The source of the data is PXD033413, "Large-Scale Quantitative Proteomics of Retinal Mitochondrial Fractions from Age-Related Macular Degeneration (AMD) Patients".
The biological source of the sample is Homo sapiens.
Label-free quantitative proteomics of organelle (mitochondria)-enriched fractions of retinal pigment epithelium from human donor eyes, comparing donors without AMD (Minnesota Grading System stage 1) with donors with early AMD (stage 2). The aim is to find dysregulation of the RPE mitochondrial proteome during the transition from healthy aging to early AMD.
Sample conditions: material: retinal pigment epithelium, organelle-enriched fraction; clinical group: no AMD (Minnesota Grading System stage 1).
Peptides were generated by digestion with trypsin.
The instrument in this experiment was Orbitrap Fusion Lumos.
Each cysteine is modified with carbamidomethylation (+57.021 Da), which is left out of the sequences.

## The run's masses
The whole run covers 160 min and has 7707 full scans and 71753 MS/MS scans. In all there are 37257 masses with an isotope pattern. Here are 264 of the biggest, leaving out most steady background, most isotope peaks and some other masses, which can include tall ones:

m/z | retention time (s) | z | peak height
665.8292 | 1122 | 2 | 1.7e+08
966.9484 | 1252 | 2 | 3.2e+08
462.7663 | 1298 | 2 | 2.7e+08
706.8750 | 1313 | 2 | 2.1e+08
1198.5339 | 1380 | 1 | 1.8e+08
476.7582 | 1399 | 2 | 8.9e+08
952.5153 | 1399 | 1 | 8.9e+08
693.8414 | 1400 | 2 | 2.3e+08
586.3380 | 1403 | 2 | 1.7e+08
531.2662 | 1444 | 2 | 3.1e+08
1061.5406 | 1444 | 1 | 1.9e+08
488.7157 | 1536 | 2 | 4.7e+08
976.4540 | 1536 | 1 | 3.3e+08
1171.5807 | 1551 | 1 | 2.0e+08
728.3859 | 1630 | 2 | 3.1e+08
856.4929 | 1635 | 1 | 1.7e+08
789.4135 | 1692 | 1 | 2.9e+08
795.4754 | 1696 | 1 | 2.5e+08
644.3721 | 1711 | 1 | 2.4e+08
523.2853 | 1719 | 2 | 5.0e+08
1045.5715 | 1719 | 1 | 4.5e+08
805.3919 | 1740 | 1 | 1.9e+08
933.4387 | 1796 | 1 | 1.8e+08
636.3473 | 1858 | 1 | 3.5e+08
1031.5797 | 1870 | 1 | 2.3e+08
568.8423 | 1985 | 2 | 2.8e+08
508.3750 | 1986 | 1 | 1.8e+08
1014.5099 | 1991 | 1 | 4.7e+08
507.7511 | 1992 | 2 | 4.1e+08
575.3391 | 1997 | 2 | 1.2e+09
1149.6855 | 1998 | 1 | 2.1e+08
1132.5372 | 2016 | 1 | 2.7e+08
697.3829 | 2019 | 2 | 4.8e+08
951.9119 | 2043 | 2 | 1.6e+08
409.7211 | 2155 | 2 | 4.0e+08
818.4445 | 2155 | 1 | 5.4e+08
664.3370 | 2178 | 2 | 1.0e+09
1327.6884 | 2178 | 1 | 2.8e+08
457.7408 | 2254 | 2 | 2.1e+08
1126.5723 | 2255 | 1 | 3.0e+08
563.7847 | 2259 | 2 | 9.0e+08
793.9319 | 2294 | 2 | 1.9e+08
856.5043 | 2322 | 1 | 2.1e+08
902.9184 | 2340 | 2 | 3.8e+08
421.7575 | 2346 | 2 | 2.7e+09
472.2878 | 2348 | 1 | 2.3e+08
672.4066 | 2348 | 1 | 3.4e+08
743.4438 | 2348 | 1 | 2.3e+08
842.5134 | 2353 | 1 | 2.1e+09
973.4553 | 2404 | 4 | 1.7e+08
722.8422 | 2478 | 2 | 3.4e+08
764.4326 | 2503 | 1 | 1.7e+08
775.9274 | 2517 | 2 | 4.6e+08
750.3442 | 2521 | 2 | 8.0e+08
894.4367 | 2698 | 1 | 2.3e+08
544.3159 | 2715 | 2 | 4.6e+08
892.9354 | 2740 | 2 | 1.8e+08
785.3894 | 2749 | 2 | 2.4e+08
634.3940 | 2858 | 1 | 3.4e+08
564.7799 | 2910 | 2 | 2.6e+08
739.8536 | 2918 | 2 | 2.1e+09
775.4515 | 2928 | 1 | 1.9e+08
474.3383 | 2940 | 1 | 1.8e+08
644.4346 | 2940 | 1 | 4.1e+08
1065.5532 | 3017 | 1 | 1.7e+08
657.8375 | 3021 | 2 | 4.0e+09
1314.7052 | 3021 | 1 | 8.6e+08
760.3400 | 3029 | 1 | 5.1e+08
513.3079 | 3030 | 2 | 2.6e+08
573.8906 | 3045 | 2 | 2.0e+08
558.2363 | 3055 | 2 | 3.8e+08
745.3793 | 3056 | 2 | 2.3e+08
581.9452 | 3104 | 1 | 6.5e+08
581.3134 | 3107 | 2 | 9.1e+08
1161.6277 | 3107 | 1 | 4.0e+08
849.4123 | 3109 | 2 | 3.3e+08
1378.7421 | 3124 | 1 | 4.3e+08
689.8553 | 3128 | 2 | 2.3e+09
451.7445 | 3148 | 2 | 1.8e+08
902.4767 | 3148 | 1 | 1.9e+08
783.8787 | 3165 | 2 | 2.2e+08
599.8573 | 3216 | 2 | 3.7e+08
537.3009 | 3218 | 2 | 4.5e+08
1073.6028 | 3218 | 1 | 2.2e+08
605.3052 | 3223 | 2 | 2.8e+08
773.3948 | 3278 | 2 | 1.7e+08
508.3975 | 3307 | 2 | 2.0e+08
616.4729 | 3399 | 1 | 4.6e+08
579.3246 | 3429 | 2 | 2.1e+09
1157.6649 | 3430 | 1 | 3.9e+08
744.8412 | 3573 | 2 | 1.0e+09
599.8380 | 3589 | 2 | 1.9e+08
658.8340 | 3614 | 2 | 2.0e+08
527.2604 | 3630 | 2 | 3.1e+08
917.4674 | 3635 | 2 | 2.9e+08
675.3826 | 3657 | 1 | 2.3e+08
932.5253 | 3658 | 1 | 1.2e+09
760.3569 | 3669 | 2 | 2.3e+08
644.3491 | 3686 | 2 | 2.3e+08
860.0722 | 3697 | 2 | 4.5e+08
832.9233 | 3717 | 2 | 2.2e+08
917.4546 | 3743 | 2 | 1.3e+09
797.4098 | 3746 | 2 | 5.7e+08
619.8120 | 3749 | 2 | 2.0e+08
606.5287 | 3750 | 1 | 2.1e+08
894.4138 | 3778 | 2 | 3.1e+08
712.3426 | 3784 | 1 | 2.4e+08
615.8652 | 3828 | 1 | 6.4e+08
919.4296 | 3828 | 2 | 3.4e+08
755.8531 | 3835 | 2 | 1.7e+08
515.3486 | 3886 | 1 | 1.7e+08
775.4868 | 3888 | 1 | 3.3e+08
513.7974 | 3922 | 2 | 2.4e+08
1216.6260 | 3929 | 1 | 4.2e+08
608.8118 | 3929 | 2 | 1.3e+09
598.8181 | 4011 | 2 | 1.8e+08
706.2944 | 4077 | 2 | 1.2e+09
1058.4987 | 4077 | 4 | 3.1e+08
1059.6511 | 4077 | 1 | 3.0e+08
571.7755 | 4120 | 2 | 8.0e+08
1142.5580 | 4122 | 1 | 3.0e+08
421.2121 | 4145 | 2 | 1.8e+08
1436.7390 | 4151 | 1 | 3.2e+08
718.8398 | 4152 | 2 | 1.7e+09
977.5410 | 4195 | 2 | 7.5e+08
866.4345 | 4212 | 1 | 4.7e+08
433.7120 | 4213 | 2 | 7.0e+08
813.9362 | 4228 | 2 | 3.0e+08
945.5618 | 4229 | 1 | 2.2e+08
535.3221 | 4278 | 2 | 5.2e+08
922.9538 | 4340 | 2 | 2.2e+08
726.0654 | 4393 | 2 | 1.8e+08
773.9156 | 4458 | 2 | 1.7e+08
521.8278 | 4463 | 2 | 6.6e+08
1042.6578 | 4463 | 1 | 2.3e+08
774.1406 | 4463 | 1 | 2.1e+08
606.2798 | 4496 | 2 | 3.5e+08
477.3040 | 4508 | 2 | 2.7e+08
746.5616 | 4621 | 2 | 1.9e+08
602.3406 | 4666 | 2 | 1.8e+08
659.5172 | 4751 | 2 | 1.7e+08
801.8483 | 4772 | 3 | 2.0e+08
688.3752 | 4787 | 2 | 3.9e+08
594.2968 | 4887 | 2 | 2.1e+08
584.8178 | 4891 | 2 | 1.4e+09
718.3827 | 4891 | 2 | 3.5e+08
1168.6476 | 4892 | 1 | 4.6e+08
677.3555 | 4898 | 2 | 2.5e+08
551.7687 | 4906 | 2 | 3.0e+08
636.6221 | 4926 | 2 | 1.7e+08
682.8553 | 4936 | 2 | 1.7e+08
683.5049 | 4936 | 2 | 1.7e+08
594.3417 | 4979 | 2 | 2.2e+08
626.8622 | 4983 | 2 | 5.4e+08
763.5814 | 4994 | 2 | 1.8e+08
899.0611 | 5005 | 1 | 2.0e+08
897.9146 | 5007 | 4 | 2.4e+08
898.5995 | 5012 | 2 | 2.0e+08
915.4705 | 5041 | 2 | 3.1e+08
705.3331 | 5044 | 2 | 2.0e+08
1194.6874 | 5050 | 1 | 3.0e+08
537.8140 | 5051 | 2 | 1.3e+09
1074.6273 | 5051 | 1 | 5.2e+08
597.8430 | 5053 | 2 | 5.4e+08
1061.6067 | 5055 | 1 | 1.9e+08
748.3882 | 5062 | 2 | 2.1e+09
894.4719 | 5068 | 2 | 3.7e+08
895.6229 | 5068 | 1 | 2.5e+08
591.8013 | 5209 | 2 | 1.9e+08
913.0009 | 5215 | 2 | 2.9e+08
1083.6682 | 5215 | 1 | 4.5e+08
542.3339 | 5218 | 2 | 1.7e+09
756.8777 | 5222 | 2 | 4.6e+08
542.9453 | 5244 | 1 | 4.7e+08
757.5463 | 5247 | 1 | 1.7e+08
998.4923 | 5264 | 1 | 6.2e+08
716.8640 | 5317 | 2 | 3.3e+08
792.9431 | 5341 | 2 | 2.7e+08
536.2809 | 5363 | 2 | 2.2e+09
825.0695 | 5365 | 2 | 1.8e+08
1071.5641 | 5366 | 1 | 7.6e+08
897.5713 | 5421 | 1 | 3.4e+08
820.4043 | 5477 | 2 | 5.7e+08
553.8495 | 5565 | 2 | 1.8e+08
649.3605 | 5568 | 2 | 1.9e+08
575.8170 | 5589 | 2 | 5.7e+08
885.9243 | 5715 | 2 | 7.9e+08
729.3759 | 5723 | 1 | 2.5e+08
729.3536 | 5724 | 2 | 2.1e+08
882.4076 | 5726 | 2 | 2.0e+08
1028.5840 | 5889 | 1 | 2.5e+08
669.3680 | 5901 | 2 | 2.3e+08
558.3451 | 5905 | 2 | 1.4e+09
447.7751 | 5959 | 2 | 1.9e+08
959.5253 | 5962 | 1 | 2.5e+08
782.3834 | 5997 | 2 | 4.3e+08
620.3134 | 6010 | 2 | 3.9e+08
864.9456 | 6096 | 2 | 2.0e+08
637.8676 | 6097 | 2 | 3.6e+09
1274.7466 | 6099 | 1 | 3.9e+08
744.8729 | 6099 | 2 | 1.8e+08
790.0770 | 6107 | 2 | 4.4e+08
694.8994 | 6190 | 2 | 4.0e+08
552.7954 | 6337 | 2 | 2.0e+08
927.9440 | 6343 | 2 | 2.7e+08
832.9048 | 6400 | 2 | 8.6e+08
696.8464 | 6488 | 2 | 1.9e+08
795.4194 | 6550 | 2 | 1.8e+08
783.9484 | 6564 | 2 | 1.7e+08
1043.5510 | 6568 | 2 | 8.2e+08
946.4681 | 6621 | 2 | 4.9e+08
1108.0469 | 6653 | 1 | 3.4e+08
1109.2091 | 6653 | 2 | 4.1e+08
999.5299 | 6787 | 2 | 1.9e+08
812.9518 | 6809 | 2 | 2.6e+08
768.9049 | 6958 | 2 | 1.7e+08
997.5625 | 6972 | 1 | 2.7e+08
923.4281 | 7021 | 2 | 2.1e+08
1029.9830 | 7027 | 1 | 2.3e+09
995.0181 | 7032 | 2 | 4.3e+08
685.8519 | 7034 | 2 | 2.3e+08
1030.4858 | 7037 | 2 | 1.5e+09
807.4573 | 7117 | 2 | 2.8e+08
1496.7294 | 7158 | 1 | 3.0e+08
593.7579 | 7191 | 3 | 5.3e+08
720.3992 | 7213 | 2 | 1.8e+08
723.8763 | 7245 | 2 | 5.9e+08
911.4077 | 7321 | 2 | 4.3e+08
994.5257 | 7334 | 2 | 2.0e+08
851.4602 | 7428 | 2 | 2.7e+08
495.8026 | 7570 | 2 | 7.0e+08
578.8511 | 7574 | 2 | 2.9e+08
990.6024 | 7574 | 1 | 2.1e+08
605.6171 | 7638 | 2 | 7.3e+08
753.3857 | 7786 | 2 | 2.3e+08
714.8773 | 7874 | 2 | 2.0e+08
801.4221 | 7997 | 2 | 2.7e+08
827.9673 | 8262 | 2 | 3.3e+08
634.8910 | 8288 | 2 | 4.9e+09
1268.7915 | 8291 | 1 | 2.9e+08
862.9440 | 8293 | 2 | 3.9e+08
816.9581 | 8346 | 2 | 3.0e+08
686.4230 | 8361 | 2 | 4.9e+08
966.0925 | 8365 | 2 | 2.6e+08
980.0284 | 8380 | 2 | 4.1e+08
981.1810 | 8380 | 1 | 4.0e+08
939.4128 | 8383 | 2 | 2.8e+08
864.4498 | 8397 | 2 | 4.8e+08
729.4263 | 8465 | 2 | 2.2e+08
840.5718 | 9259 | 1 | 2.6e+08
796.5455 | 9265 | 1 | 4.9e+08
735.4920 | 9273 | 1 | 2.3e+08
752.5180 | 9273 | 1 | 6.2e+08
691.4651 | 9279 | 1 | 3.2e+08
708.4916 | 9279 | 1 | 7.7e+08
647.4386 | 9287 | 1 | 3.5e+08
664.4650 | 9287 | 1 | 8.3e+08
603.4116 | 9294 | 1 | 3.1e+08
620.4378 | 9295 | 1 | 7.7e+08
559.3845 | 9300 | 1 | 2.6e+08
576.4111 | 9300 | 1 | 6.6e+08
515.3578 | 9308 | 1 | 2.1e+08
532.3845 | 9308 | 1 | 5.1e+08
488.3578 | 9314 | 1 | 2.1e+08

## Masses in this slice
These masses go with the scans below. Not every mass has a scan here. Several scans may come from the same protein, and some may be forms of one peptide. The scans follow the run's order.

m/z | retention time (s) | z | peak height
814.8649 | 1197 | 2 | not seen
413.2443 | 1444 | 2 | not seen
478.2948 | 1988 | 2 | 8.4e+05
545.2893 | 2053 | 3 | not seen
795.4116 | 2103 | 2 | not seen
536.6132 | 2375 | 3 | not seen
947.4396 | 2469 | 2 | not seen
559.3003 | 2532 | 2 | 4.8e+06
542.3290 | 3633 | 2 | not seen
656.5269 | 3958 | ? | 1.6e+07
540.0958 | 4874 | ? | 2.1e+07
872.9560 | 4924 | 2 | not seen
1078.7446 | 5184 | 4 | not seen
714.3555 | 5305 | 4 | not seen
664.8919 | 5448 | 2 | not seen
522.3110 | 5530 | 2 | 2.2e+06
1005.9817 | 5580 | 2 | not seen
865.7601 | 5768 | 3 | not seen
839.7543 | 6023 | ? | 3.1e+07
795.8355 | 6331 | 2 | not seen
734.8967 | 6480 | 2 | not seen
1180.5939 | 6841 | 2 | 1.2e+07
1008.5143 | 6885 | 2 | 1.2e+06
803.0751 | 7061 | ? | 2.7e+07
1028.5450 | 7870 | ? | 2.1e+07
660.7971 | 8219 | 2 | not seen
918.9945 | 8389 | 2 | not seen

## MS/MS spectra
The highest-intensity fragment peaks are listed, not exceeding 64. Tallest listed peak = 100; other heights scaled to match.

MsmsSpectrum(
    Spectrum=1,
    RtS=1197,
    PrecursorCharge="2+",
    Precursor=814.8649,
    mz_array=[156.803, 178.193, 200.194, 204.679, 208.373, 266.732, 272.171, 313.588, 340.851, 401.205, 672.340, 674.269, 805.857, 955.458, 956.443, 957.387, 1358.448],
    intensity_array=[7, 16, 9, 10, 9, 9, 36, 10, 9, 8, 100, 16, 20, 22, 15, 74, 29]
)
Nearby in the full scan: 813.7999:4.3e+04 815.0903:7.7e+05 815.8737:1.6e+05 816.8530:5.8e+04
Suggested sequence: EEGSRDPADPSQQGR [60%]
Protein: Pleckstrin homology domain-containing family G member 3 (PLEKHG3, A1L390), if the peptide is right
Fragment matches: [(672.340, "y6"), (674.269, "b6"), (805.857, "precursor-H2O^2"), (955.458, "y9"), (957.387, "b9")]

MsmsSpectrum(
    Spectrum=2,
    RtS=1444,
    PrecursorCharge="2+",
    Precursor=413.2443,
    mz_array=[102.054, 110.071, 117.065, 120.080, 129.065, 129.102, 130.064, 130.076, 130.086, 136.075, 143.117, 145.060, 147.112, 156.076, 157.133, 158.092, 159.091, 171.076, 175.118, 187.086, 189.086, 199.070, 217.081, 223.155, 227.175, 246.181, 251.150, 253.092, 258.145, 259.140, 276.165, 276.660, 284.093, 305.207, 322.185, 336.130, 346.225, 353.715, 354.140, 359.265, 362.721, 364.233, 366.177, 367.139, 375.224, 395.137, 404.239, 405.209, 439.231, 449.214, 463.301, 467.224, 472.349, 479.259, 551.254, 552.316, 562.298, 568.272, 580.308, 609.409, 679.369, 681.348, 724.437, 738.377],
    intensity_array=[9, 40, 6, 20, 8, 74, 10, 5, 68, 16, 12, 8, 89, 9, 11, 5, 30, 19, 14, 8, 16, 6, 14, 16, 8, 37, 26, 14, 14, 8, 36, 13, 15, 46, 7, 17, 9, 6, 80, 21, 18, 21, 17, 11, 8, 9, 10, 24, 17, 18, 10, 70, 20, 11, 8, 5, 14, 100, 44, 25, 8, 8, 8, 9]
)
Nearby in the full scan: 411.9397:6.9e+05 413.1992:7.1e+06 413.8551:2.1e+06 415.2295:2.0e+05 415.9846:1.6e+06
Suggested sequence: TDHIIVK [99%]
Protein: Microfibrillar-associated protein 3-like (MFAP3L, O75121)
Fragment matches: [(110.071, "imm. H"), (129.102, "y1-H2O"), (130.086, "y1-NH3"), (147.112, "y1"), (189.086, "a2"), (199.070, "b2-H2O"), (217.081, "b2"), (223.155, "int(HI-CO)"), (227.175, "int(II)"), (246.181, "y2"), (251.150, "int(HI)"), (253.092, "int(DH)"), (305.207, "y5^2"), (336.130, "b3-H2O"), (353.715, "y6-H2O^2"), (354.140, "b3"), (359.265, "y3"), (362.721, "y6^2"), (364.233, "int(HII)"), (366.177, "int(DHI)"), (404.239, "precursor-H2O^2"), (439.231, "a4"), (449.214, "b4-H2O"), (463.301, "int(HIIV)"), (467.224, "b4"), (472.349, "y4"), (479.259, "int(DHII)"), (552.316, "a5"), (562.298, "b5-H2O"), (580.308, "b5"), (609.409, "y5"), (679.369, "b6"), (724.437, "y6")]
Further peaks fit a co-eluting peptide: SGIYETR (2+, m/z 413.21): b2 145.060, y1 175.118, b3 258.145, y2 276.165, y3 405.209, y4 568.272, y6 738.377

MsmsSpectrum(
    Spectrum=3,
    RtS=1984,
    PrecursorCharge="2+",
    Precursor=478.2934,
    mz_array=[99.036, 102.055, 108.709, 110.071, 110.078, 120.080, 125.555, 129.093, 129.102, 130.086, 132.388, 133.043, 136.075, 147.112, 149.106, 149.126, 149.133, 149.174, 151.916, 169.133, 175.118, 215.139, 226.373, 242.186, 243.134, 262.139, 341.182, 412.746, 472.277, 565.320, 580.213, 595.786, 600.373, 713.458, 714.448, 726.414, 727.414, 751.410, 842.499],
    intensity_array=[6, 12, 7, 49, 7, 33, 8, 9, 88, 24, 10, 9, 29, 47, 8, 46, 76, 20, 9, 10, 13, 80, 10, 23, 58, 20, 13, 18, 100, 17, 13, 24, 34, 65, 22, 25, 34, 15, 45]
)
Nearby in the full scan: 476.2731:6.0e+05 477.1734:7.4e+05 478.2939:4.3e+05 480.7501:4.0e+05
Suggested sequence: LELKPIDK [99%]
Protein: Neogenin (NEO1, Q92859)
Fragment matches: [(102.055, "imm. E"), (129.102, "y1-H2O"), (130.086, "y1-NH3"), (147.112, "y1"), (215.139, "a2"), (242.186, "int(LK)"), (243.134, "b2"), (262.139, "y2"), (412.746, "y7-H2O^2"), (472.277, "y4"), (600.373, "y5"), (713.458, "y6"), (842.499, "y7")]

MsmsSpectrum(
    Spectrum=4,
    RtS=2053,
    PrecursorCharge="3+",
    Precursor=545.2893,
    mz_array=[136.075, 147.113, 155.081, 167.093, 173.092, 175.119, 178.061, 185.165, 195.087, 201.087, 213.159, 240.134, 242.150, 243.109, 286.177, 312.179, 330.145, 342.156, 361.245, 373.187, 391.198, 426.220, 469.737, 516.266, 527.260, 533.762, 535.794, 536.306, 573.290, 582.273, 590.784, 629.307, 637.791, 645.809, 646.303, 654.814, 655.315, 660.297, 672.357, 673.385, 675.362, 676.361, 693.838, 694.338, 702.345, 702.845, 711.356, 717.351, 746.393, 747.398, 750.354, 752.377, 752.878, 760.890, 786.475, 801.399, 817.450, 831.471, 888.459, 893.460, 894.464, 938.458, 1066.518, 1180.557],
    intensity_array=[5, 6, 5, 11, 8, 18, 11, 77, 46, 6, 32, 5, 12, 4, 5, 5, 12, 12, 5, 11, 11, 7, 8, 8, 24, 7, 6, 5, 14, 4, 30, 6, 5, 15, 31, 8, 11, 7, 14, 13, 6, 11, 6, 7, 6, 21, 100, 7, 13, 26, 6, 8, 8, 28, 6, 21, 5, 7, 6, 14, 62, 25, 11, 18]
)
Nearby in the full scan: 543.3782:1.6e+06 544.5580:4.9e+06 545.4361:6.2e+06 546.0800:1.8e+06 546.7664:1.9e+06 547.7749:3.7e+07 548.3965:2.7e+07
Suggested sequence: IVLQNGAHEVFNHR [99%]
Protein: Quinone oxidoreductase (CRYZ, Q08257)
Fragment matches: [(175.119, "y1"), (185.165, "a2"), (213.159, "b2"), (242.150, "int(LQ)"), (243.109, "int(QN)"), (312.179, "y2"), (426.220, "y3"), (469.737, "y7^2"), (533.762, "y9^2"), (573.290, "y4"), (582.273, "y10-NH3^2"), (590.784, "y10^2"), (645.809, "y11-H2O^2"), (646.303, "y11-NH3^2"), (654.814, "y11^2"), (655.315, "y11^2 isotope"), (672.357, "y5"), (702.345, "y12-H2O^2"), (702.845, "y12-NH3^2"), (711.356, "y12^2"), (752.377, "y13-NH3^2"), (752.878, "y13-NH3^2 isotope"), (760.890, "y13^2"), (801.399, "y6"), (938.458, "y7"), (1066.518, "y9"), (1180.557, "y10")]

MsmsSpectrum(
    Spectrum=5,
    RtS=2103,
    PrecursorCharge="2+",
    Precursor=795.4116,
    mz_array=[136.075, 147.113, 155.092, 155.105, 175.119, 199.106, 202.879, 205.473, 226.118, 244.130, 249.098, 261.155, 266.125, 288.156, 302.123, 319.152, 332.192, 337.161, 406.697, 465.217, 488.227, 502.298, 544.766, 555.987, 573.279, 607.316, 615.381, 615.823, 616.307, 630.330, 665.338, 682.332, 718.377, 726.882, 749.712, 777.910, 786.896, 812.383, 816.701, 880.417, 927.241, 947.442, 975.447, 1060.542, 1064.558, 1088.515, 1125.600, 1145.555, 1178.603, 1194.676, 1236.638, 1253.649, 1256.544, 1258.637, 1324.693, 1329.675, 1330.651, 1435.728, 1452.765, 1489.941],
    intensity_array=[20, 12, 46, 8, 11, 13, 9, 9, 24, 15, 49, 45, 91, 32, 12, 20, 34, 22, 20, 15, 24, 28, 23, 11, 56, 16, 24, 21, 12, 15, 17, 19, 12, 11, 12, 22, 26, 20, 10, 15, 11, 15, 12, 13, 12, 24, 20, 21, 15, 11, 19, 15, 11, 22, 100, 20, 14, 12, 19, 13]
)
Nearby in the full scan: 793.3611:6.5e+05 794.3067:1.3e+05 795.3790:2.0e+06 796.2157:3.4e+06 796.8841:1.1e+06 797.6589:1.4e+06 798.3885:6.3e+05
Suggested sequence: HQAQID[Dehydrated]HYLGLANK [85%]
Protein: Reticulon-4 (RTN4, Q9NQC3)
Fragment matches: [(136.075, "imm. Y"), (147.113, "y1"), (244.130, "y2-NH3"), (249.098, "b2-NH3"), (261.155, "y2"), (266.125, "b2"), (319.152, "b3-H2O"), (332.192, "y3"), (337.161, "b3"), (406.697, "b7^2"), (465.217, "b4"), (488.227, "b8^2"), (502.298, "y5"), (544.766, "b9^2"), (573.279, "b10^2"), (615.381, "y6"), (665.338, "b12^2"), (718.377, "y13-NH3^2"), (726.882, "y13^2"), (786.896, "precursor-NH3^2"), (812.383, "b7"), (947.442, "a8"), (975.447, "b8"), (1088.515, "b9"), (1125.600, "y10"), (1145.555, "b10"), (1236.638, "y11-NH3"), (1253.649, "y11"), (1258.637, "b11"), (1324.693, "y12"), (1329.675, "b12"), (1435.728, "y13-NH3"), (1452.765, "y13")]

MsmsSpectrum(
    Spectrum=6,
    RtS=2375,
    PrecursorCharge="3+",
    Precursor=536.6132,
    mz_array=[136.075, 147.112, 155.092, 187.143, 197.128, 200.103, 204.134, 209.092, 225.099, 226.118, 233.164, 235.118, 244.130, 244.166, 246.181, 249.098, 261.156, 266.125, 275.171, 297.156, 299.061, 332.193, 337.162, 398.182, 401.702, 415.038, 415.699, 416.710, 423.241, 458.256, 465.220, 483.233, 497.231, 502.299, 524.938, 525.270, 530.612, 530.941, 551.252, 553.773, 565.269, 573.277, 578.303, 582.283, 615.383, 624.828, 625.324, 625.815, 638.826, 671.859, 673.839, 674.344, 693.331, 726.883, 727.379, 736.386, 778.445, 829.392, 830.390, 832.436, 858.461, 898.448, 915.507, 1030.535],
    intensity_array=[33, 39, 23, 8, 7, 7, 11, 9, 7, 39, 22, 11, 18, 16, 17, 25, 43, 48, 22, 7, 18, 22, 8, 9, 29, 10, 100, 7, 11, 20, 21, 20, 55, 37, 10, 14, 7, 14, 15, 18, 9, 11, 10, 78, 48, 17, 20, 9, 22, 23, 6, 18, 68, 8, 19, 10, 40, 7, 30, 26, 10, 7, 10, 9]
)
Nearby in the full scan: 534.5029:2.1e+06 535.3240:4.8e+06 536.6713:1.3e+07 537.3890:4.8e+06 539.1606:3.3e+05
Against scan 5, the neutral mass is about 18.01 Da heavier. Shared peaks include scan 5's b2, b3, b4, y1, y2, y3, y5 and y6. Shifted by that mass, divided by the ion's charge: scan 5's b7 to 830.390, b7^2 to 415.699, b8^2 to 497.231, b9^2 to 553.773, b10^2 to 582.283.
Suggested sequence: HQAQIDHYLGLANK [99%]
Protein: Reticulon-4 (RTN4, Q9NQC3)
Fragment matches: [(136.075, "imm. Y"), (147.112, "y1"), (200.103, "int(QA)"), (244.130, "y2-NH3"), (249.098, "b2-NH3"), (261.156, "y2"), (266.125, "b2"), (332.193, "y3"), (337.162, "b3"), (415.699, "b7^2"), (458.256, "y8^2"), (465.220, "b4"), (497.231, "b8^2"), (502.299, "y5"), (530.612, "precursor-H2O^3"), (530.941, "precursor-NH3^3"), (553.773, "b9^2"), (573.277, "b10-H2O^2"), (578.303, "b5"), (582.283, "b10^2"), (615.383, "y6"), (638.826, "b11^2"), (671.859, "y12^2"), (674.344, "b12^2"), (693.331, "b6"), (726.883, "y13-H2O^2"), (727.379, "y13-NH3^2"), (778.445, "y7"), (830.390, "b7"), (915.507, "y8"), (1030.535, "y9")]

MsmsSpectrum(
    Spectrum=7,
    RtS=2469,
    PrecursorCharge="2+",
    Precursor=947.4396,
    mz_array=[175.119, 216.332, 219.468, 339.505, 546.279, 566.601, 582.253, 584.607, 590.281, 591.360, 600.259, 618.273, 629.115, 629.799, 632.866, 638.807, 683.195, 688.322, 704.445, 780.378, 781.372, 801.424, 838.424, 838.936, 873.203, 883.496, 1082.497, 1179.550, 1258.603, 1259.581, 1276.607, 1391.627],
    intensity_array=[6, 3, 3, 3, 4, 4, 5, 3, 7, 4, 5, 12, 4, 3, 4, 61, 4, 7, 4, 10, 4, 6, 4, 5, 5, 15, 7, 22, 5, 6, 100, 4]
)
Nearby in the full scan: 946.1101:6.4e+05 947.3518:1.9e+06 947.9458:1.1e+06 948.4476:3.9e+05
Suggested sequence: LGGSTSDPPSSQSFSFHR [90%]
Protein: Beta-1-syntrophin (SNTB1, Q13884)
Fragment matches: [(175.119, "y1"), (546.279, "y4"), (590.281, "y10^2"), (600.259, "b7-H2O"), (618.273, "b7"), (629.799, "y11-H2O^2"), (638.807, "y11^2"), (780.378, "y6"), (1082.497, "y9"), (1179.550, "y10"), (1258.603, "y11-H2O"), (1259.581, "y11-NH3"), (1276.607, "y11"), (1391.627, "y12")]

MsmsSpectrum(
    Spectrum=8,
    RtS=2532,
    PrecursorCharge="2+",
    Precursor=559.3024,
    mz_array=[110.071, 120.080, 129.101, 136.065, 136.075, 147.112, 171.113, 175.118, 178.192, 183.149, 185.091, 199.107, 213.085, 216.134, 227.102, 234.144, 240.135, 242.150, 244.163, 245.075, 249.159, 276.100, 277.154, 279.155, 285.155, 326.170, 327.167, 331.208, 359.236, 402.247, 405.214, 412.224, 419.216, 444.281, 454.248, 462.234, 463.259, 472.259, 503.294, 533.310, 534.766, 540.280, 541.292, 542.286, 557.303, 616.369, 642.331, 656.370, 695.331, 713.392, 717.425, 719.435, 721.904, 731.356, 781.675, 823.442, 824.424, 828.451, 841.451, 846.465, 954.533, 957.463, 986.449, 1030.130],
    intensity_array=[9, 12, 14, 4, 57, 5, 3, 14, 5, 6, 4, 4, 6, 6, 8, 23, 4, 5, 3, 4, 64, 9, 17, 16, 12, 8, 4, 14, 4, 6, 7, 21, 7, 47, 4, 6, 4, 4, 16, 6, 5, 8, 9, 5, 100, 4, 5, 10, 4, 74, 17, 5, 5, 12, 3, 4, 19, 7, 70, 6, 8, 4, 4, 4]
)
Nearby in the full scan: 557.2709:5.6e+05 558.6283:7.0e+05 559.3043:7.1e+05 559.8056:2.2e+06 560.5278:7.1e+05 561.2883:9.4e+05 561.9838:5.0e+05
Suggested sequence: YLQGVPEGVR [99%]
Protein: Iron-sulfur cluster assembly factor IBA57, mitochondrial (IBA57, Q5T440)
Fragment matches: [(136.075, "imm. Y"), (175.118, "y1"), (199.107, "int(PE-CO)"), (227.102, "int(PE)"), (242.150, "int(LQ)"), (249.159, "a2"), (277.154, "b2"), (279.155, "y5^2"), (285.155, "int(QGV)"), (326.170, "int(VPE)"), (331.208, "y3"), (405.214, "b3"), (412.224, "y8-H2O^2"), (462.234, "b4"), (540.280, "y5-NH3"), (557.303, "y5"), (656.370, "y6"), (713.392, "y7"), (823.442, "y8-H2O"), (824.424, "y8-NH3"), (841.451, "y8"), (954.533, "y9")]

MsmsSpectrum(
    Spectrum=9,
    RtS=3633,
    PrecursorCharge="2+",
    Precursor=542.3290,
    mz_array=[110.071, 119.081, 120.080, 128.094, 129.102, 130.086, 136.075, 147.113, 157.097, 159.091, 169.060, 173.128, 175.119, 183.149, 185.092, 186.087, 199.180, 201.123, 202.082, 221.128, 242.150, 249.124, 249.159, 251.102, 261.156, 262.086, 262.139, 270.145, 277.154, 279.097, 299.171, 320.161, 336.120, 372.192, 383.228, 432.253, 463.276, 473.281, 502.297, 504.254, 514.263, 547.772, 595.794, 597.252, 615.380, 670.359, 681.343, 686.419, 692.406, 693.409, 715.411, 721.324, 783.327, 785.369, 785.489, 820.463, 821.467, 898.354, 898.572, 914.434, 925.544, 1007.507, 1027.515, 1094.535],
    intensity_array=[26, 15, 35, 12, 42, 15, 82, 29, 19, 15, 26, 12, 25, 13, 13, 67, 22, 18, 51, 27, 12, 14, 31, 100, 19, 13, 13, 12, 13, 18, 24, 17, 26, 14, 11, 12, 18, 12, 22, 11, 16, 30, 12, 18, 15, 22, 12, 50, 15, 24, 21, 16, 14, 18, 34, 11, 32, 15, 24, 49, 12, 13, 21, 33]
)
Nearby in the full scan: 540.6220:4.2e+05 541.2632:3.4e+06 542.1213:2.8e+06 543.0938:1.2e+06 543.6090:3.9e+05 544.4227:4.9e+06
Suggested sequence: GQIVAILQNK [99%]
Protein: Rho guanine nucleotide exchange factor 37 (ARHGEF37, A1IGU5)
Fragment matches: [(129.102, "y1-H2O"), (130.086, "y1-NH3"), (147.113, "y1"), (169.060, "b2-NH3"), (186.087, "b2"), (261.156, "y2"), (299.171, "b3"), (372.192, "y3-NH3"), (502.297, "y4"), (615.380, "y5"), (686.419, "y6"), (785.489, "y7"), (898.572, "y8")]

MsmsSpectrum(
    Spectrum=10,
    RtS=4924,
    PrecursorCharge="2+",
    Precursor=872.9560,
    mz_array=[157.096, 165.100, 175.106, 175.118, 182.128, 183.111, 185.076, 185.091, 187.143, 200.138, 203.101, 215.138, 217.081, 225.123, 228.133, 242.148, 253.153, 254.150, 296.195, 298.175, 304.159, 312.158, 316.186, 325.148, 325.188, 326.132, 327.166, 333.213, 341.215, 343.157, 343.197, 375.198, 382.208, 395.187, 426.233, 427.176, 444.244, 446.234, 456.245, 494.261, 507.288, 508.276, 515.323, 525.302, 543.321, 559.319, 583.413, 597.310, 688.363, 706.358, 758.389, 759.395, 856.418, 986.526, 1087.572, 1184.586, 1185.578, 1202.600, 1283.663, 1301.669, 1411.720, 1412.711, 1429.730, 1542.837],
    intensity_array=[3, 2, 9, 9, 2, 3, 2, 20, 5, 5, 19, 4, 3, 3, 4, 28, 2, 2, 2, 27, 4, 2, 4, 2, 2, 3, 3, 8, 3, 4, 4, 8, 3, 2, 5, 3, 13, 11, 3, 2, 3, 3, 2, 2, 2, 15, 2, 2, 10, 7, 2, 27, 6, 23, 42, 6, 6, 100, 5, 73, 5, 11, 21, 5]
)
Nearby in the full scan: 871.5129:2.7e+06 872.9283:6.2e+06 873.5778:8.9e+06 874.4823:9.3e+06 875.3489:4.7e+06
Suggested sequence: TTLQVDTLNAELAAER [99%]
Protein: Myosin-10 (MYH10, P35580)
Fragment matches: [(175.106, "a2"), (175.118, "y1"), (185.091, "b2-H2O"), (187.143, "int(TL-CO)"), (200.138, "int(QV-CO)"), (203.101, "b2"), (215.138, "int(TL)"), (217.081, "int(DT)"), (228.133, "int(QV)"), (242.148, "int(LQ)"), (298.175, "b3-H2O"), (304.159, "y2"), (316.186, "b3"), (325.188, "int(TLQ-H2O)"), (343.197, "int(TLQ)"), (375.198, "y3"), (426.233, "b4-H2O"), (444.244, "b4"), (446.234, "y4"), (456.245, "int(LQVD)"), (525.302, "b5-H2O"), (543.321, "b5"), (559.319, "y5"), (688.363, "y6"), (706.358, "y13-H2O^2"), (759.395, "b7"), (856.418, "y8-NH3"), (986.526, "b9"), (1087.572, "y10"), (1184.586, "y11-H2O"), (1185.578, "y11-NH3"), (1202.600, "y11"), (1283.663, "y12-H2O"), (1301.669, "y12"), (1411.720, "y13-H2O"), (1412.711, "y13-NH3"), (1429.730, "y13")]

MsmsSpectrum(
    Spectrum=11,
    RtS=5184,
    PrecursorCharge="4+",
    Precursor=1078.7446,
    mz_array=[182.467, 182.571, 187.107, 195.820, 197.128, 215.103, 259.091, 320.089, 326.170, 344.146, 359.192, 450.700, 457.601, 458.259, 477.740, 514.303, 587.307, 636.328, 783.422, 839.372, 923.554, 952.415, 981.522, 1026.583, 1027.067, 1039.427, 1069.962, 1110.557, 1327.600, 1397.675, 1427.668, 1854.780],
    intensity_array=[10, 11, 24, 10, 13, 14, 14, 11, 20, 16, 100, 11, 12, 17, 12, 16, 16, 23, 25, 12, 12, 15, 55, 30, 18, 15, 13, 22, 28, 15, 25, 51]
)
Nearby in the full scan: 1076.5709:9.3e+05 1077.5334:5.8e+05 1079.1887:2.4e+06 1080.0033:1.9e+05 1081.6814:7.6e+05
Suggested sequence: DVEETELSAEHSPETAEPSTDVTSTELTSEEPTPVEVPDK [90%]
Protein: Microfibrillar-associated protein 3-like (MFAP3L, O75121)
Fragment matches: [(187.107, "a2"), (197.128, "int(PV)"), (215.103, "b2"), (259.091, "int(EE)"), (326.170, "int(PVE)"), (344.146, "b3"), (359.192, "y3"), (458.259, "y4"), (587.307, "y5"), (783.422, "y7"), (981.522, "y9"), (1110.557, "y10"), (1427.668, "y13"), (1854.780, "b17")]

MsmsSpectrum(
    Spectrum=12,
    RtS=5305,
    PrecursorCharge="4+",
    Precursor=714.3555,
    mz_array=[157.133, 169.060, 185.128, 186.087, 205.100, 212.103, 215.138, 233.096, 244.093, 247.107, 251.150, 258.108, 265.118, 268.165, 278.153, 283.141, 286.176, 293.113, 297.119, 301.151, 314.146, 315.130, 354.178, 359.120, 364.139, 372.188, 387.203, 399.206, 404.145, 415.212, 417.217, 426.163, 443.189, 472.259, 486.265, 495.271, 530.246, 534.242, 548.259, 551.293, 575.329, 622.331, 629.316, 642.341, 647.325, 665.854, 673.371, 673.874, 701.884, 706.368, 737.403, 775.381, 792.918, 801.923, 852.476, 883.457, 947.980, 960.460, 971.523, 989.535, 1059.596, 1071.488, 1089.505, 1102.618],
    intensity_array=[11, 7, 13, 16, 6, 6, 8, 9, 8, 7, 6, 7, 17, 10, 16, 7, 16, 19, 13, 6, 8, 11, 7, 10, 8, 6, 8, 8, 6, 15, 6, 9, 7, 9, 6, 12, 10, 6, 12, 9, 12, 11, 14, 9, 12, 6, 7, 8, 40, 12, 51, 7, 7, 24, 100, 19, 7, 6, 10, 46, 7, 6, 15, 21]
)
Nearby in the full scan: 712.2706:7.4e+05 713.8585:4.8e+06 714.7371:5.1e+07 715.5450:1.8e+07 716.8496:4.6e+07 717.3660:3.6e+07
Suggested sequence: LATMMVQGQEYEAGGSVIHPLNLHMK [99%]
Protein: Prenylcysteine oxidase 1 (PCYOX1, Q9UHG3)
Fragment matches: [(157.133, "a2"), (185.128, "b2"), (186.087, "int(QG)"), (205.100, "int(TM-CO)"), (233.096, "int(TM)"), (251.150, "int(IH)"), (258.108, "int(QE)"), (265.118, "int(EY-CO)"), (268.165, "b3-H2O"), (278.153, "y2"), (286.176, "b3"), (293.113, "int(EY)"), (297.119, "int(GQE-H2O)"), (301.151, "int(GGSV)"), (314.146, "int(QGQ)"), (315.130, "int(GQE)"), (399.206, "b4-H2O"), (415.212, "y3"), (417.217, "b4"), (443.189, "int(QGQE)"), (495.271, "y8^2"), (530.246, "b5-H2O"), (548.259, "b5"), (575.329, "int(PLNLH)"), (629.316, "b6-H2O"), (642.341, "y5"), (647.325, "b6"), (673.371, "y12^2"), (673.874, "y12^2 isotope"), (701.884, "y13^2"), (706.368, "int(PLNLHM)"), (737.403, "y14^2"), (775.381, "b7"), (792.918, "y15-H2O^2"), (801.923, "y15^2"), (852.476, "y7"), (883.457, "y16^2"), (947.980, "y17^2"), (960.460, "b9"), (989.535, "y8"), (1071.488, "b10-H2O"), (1089.505, "b10"), (1102.618, "y9")]

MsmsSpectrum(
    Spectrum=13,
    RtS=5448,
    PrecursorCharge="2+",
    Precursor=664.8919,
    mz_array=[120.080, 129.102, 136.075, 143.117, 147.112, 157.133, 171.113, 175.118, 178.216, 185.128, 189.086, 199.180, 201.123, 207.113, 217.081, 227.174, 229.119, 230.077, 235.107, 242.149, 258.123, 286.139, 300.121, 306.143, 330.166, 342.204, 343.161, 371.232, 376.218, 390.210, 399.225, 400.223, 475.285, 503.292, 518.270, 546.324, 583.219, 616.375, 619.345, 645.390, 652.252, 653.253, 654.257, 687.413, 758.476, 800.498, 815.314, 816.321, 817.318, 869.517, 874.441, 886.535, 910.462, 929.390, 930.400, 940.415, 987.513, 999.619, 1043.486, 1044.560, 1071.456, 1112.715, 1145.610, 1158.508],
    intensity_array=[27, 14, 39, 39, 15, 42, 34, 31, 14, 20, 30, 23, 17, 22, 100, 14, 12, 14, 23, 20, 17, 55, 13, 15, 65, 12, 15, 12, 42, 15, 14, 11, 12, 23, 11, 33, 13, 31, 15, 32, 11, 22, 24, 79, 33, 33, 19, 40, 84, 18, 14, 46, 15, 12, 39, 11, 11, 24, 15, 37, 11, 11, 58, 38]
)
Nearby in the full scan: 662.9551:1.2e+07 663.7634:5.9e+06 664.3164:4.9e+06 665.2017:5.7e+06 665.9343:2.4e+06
Suggested sequence: SELIQLVAVTQK [99%]
Protein: Exocyst complex component 7 (EXOC7, Q9UPT5)
Fragment matches: [(129.102, "y1-H2O"), (147.112, "y1"), (189.086, "a2"), (217.081, "b2"), (330.166, "b3"), (371.232, "y7-NH3^2"), (376.218, "y3"), (475.285, "y4"), (546.324, "y5"), (645.390, "y6"), (758.476, "y7"), (869.517, "y8-NH3"), (886.535, "y8"), (999.619, "y9"), (1112.715, "y10")]

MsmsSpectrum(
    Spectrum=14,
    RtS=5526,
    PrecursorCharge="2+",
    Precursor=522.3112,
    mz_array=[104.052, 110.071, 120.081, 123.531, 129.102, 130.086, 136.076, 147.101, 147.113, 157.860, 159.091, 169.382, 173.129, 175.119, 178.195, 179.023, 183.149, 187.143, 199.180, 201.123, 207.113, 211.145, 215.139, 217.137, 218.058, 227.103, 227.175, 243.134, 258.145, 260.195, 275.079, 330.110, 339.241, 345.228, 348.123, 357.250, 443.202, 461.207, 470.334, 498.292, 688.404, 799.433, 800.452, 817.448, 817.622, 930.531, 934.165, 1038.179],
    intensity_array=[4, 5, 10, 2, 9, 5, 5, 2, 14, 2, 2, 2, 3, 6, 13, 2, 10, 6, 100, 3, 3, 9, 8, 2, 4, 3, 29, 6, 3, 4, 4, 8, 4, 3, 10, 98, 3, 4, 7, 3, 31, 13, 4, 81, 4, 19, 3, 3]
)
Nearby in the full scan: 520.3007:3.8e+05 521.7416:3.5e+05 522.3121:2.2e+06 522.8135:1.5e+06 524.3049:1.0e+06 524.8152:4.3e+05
Suggested sequence: LLESMIPIK [99%]
Protein: Protein YIPF3 (YIPF3, Q9GZM5)
Fragment matches: [(104.052, "imm. M"), (129.102, "y1-H2O"), (130.086, "y1-NH3"), (147.113, "y1"), (183.149, "int(IP-CO)"), (199.180, "a2"), (211.145, "int(IP)"), (215.139, "int(LE-CO)"), (227.175, "b2"), (243.134, "int(LE)"), (260.195, "y2"), (330.110, "int(ESM-H2O)"), (339.241, "y3-H2O"), (348.123, "int(ESM)"), (357.250, "y3"), (461.207, "int(LESM)"), (470.334, "y4"), (688.404, "y6"), (799.433, "y7-H2O"), (817.448, "y7"), (930.531, "y8")]

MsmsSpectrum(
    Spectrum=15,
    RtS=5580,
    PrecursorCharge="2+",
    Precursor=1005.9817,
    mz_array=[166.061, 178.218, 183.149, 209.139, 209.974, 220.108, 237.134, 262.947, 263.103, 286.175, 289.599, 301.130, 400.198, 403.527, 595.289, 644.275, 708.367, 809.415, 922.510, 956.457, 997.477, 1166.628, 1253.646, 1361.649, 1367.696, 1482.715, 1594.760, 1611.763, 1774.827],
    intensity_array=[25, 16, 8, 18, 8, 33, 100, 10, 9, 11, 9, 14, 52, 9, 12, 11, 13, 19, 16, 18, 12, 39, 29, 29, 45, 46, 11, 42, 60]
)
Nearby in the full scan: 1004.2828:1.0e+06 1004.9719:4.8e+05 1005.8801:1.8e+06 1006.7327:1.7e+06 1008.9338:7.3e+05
Suggested sequence: VHYEN[Deamidated]NSPFLTITSMTR [98%]
Protein: Dolichyl-diphosphooligosaccharide--protein glycosyltransferase subunit 1 (RPN1, P04843)
Fragment matches: [(209.139, "a2"), (237.134, "b2"), (301.130, "int(HY)"), (400.198, "b3"), (595.289, "y5"), (644.275, "b5"), (708.367, "y6"), (809.415, "y7"), (922.510, "y8"), (956.457, "y16^2"), (997.477, "precursor-NH3^2"), (1166.628, "y10"), (1253.646, "y11"), (1367.696, "y12"), (1482.715, "y13"), (1594.760, "y14-NH3"), (1611.763, "y14"), (1774.827, "y15")]

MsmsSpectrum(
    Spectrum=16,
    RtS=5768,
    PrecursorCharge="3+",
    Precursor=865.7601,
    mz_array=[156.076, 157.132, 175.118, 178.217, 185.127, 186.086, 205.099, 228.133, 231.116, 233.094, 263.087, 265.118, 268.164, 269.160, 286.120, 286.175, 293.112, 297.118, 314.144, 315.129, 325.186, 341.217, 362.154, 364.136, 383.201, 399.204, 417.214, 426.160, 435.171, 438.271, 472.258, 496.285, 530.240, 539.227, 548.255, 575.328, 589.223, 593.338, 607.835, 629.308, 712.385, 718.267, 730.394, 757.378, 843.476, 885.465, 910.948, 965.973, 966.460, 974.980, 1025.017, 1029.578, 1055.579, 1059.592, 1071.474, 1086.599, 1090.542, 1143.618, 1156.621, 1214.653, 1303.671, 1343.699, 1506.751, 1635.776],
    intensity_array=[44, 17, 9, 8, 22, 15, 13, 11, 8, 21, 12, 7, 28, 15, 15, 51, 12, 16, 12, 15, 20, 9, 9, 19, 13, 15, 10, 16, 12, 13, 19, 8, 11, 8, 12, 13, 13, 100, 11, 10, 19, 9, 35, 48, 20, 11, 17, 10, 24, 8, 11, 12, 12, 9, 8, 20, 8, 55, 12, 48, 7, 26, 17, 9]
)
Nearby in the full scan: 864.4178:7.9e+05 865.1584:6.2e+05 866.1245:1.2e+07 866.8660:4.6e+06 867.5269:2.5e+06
Relative to scan 12, the neutral mass is about 259.13 Da lighter. The peaks in common include scan 12's b2, b3, b4 and b5. Moved by the same mass: scan 12's y3 to 156.076 (y1 here), y5 to 383.201 (y3 here), y7 to 593.338 (y5 here), y8 to 730.394 (y6 here), y9 to 843.476 (y7 here).
Suggested sequence: LATMMVQGQEYEAGGSVIHPLNLH [99%]
Protein: Prenylcysteine oxidase 1 (PCYOX1, Q9UHG3)
Fragment matches: [(156.076, "y1"), (157.132, "a2"), (185.127, "b2"), (186.086, "int(QG)"), (205.099, "int(TM-CO)"), (228.133, "int(VQ)"), (231.116, "int(MV)"), (233.094, "int(TM)"), (263.087, "int(MM)"), (265.118, "int(EY-CO)"), (268.164, "b3-H2O"), (269.160, "y2"), (286.175, "b3"), (293.112, "int(EY)"), (297.118, "int(GQE-H2O)"), (314.144, "int(QGQ)"), (315.129, "int(GQE)"), (325.186, "int(PLN)"), (341.217, "int(LNL)"), (362.154, "int(MMV)"), (364.136, "int(TMM)"), (383.201, "y3"), (399.204, "b4-H2O"), (417.214, "b4"), (435.171, "int(ATMM)"), (438.271, "int(PLNL)"), (496.285, "y4"), (530.240, "b5-H2O"), (548.255, "b5"), (593.338, "y5"), (607.835, "y12^2"), (629.308, "b6-H2O"), (730.394, "y6"), (843.476, "y7"), (910.948, "y17^2"), (965.973, "y18-H2O^2"), (966.460, "y18-NH3^2"), (974.980, "y18^2"), (1029.578, "y9"), (1086.599, "y10"), (1143.618, "y11"), (1214.653, "y12"), (1343.699, "y13"), (1506.751, "y14")]

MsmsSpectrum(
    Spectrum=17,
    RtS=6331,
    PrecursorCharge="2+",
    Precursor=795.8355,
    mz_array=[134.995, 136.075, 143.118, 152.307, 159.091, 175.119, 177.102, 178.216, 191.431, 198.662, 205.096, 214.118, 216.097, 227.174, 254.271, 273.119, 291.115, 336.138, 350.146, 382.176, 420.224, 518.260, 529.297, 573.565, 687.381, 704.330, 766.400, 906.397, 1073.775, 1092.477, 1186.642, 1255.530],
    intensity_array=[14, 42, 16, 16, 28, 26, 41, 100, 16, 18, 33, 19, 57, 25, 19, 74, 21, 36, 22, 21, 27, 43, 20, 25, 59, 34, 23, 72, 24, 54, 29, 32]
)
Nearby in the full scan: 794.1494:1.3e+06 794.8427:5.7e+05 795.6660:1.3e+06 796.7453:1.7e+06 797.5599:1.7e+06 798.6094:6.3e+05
Suggested sequence: GFMYWSDWGDQAK [99%]
Protein: Low-density lipoprotein receptor-related protein 8 (LRP8, Q14114)
Fragment matches: [(136.075, "imm. Y"), (159.091, "imm. W"), (177.102, "a2"), (205.096, "b2"), (336.138, "b3"), (518.260, "y5"), (704.330, "y6"), (906.397, "y8"), (1092.477, "y9"), (1255.530, "y10")]

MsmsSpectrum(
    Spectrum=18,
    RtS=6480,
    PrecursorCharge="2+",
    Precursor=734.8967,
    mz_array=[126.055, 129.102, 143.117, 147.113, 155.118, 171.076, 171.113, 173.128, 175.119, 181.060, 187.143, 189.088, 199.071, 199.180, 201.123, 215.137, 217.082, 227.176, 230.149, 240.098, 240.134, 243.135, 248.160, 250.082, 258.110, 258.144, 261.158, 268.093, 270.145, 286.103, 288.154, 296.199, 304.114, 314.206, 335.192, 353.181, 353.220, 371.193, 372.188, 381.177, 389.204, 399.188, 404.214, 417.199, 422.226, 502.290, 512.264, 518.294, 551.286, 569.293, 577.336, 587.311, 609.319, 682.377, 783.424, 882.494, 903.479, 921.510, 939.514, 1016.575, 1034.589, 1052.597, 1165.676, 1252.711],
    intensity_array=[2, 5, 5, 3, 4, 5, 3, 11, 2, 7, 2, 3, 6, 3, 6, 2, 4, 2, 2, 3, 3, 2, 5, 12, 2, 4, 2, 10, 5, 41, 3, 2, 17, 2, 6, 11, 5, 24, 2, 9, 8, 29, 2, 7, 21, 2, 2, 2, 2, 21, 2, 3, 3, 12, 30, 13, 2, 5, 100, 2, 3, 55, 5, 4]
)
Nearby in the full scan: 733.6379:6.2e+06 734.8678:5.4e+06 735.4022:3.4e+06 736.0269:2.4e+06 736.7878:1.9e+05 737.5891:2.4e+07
Suggested sequence: ESSIIGVTLFSSTK [99%]
Protein: Quinone oxidoreductase (CRYZ, Q08257)
Fragment matches: [(129.102, "y1-H2O"), (143.117, "int(IG-CO)"), (147.113, "y1"), (171.113, "int(IG)"), (173.128, "int(SI-CO)"), (187.143, "int(TL-CO)"), (189.088, "a2"), (199.071, "b2-H2O"), (199.180, "int(II-CO)"), (201.123, "int(SI)"), (215.137, "int(TL)"), (217.082, "b2"), (227.176, "int(II)"), (230.149, "y2-H2O"), (240.134, "int(GVT-H2O)"), (248.160, "y2"), (258.144, "int(GVT)"), (261.158, "int(LF)"), (270.145, "int(SSI-H2O)"), (286.103, "b3-H2O"), (288.154, "int(SSI)"), (296.199, "int(SII-H2O)"), (304.114, "b3"), (314.206, "int(SII)"), (335.192, "y3"), (389.204, "a4"), (399.188, "b4-H2O"), (404.214, "y4-H2O"), (417.199, "b4"), (422.226, "y4"), (518.294, "y10-NH3^2"), (551.286, "y5-H2O"), (569.293, "y5"), (682.377, "y6"), (783.424, "y7"), (882.494, "y8"), (921.510, "y9-H2O"), (939.514, "y9"), (1034.589, "y10-H2O"), (1052.597, "y10"), (1165.676, "y11"), (1252.711, "y12")]

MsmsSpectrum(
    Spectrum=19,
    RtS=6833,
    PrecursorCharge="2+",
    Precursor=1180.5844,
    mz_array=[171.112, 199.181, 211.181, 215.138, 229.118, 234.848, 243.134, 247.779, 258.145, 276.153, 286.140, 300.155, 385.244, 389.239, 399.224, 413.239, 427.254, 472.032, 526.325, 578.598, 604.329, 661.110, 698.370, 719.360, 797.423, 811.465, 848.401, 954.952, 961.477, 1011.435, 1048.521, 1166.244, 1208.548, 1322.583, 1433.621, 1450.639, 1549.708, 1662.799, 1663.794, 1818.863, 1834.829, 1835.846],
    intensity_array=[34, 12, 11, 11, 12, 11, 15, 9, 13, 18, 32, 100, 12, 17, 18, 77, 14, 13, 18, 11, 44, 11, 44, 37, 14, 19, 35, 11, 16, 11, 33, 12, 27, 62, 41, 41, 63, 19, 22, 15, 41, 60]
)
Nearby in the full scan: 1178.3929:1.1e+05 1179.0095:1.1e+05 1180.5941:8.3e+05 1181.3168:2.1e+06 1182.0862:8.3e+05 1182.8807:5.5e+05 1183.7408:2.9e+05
Suggested sequence: AVELLGDIVQNCSLEDSQIEK [99%]
Protein: Cytochrome b-c1 complex subunit 1, mitochondrial (UQCRC1, P31930)
Fragment matches: [(171.112, "b2"), (215.138, "int(EL-CO)"), (229.118, "int(VE)"), (243.134, "int(EL)"), (258.145, "y2-H2O"), (276.153, "y2"), (286.140, "int(LGD)"), (300.155, "b3"), (385.244, "a4"), (389.239, "y3"), (399.224, "int(LLGD)"), (413.239, "b4"), (526.325, "b5"), (604.329, "y5"), (698.370, "b7"), (719.360, "y6"), (811.465, "b8"), (848.401, "y7"), (961.477, "y8"), (1048.521, "y9"), (1208.548, "y10"), (1322.583, "y11"), (1433.621, "y12-NH3"), (1450.639, "y12"), (1549.708, "y13"), (1662.799, "y14"), (1663.794, "y14 isotope"), (1834.829, "y16"), (1835.846, "y16 isotope")]

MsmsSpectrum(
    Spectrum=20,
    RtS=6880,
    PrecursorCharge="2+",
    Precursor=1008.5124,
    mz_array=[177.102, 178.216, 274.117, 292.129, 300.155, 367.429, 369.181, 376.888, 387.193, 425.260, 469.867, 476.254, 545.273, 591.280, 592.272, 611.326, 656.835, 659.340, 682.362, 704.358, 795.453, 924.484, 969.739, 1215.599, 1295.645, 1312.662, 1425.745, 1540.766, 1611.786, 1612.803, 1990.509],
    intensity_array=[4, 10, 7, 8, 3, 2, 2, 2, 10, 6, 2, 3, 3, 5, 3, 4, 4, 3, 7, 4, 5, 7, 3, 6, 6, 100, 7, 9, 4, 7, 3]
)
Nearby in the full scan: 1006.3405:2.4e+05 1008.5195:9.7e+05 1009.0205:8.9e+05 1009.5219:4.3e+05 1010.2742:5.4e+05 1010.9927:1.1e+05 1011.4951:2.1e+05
Suggested sequence: GFSLADIPYQEIAGEHLR [99%]
Protein: Glypican-6 (GPC6, Q9Y625)
Fragment matches: [(177.102, "a2"), (274.117, "b3-H2O"), (292.129, "b3"), (300.155, "int(LAD)"), (425.260, "y3"), (476.254, "b5"), (591.280, "b6"), (611.326, "y5"), (656.835, "y11^2"), (682.362, "y6"), (704.358, "b7"), (795.453, "y7"), (924.484, "y8"), (1215.599, "y10"), (1295.645, "y11-NH3"), (1312.662, "y11"), (1425.745, "y12"), (1540.766, "y13"), (1611.786, "y14"), (1612.803, "y14 isotope")]

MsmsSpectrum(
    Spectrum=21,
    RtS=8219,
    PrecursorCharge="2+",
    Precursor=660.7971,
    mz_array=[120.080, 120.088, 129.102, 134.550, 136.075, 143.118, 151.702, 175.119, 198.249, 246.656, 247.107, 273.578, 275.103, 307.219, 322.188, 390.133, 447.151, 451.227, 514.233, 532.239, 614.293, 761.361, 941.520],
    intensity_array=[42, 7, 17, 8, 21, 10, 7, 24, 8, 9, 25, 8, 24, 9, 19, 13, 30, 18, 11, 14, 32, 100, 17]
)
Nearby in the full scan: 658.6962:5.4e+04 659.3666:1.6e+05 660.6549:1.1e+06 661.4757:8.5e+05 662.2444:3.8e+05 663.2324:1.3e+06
Suggested sequence: [Gln->pyro-Glu]-QYDGIFYEFR [99%]
Protein: Protein NipSnap homolog 3A (NIPSNAP3A, Q9UFN0)
Fragment matches: [(120.080, "imm. F"), (136.075, "imm. Y"), (175.119, "y1"), (247.107, "a2"), (275.103, "b2"), (322.188, "y2"), (390.133, "b3"), (447.151, "b4"), (451.227, "y3"), (614.293, "y4"), (761.361, "y5")]

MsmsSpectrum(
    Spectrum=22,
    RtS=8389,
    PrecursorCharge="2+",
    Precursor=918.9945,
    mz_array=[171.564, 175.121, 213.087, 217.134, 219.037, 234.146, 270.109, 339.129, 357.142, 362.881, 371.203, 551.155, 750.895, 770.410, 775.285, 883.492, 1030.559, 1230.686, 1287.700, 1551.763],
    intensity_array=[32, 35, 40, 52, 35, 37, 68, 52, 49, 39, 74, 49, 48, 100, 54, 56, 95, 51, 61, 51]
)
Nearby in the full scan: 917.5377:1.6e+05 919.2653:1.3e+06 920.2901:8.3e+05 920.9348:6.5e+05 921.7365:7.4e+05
Suggested sequence: [Gln->pyro-Glu]-QLLPDGSLFISNVVHSK [90%]
Protein: Neogenin (NEO1, Q92859)
Fragment matches: [(213.087, "int(PD)"), (234.146, "y2"), (270.109, "int(PDG)"), (371.203, "y3"), (770.410, "y7"), (883.492, "y8"), (1030.559, "y9"), (1230.686, "y11"), (1287.700, "y12")]

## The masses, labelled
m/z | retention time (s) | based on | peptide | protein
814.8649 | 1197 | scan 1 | EEGSRDPADPSQQGR (uncertain) | PLEKHG3, if the peptide is right
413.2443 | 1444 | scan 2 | TDHIIVK | MFAP3L
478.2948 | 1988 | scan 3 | LELKPIDK | NEO1
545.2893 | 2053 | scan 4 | IVLQNGAHEVFNHR | CRYZ
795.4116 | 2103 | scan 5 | HQAQID[Dehydrated]HYLGLANK | RTN4
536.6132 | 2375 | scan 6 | HQAQIDHYLGLANK | RTN4
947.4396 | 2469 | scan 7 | LGGSTSDPPSSQSFSFHR | SNTB1
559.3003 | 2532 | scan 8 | YLQGVPEGVR | IBA57
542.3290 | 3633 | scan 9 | GQIVAILQNK | ARHGEF37
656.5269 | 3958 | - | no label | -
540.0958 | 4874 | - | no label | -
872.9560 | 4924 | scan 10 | TTLQVDTLNAELAAER | MYH10
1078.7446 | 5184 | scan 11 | DVEETELSAEHSPETAEPSTDVTSTELTSEEPTPVEVPDK | MFAP3L
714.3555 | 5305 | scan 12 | LATMMVQGQEYEAGGSVIHPLNLHMK | PCYOX1
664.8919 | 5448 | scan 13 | SELIQLVAVTQK | EXOC7
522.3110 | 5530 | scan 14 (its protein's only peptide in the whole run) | LLESMIPIK | YIPF3 (rests on one peptide)
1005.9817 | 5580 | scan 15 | VHYEN[Deamidated]NSPFLTITSMTR | RPN1
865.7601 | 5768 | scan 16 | LATMMVQGQEYEAGGSVIHPLNLH | PCYOX1
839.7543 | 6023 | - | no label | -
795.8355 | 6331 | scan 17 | GFMYWSDWGDQAK | LRP8
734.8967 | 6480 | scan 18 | ESSIIGVTLFSSTK | CRYZ
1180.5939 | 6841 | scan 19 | AVELLGDIVQNCSLEDSQIEK | UQCRC1
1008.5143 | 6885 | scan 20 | GFSLADIPYQEIAGEHLR | GPC6
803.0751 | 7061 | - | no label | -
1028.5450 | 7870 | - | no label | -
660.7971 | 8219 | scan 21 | [Gln->pyro-Glu]-QYDGIFYEFR | NIPSNAP3A
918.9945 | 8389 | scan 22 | [Gln->pyro-Glu]-QLLPDGSLFISNVVHSK | NEO1

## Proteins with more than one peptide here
- Scans 2 and 11: 2 peptides of Microfibrillar-associated protein 3-like (MFAP3L, O75121). These scans cover residues 53-59 and 342-381 of its 409 residues.
- Scans 3 and 22: 2 peptides of Neogenin (NEO1, Q92859). These scans cover residues 102-118 and 1170-1177 of its 1461 residues.
- Scans 4 and 18: 2 peptides of Quinone oxidoreductase (CRYZ, Q08257). These scans cover residues 188-201 and 263-276 of its 329 residues.
- Scans 12 and 16: 2 peptides of Prenylcysteine oxidase 1 (PCYOX1, Q9UHG3). These scans cover residues 75-100 of its 505 residues.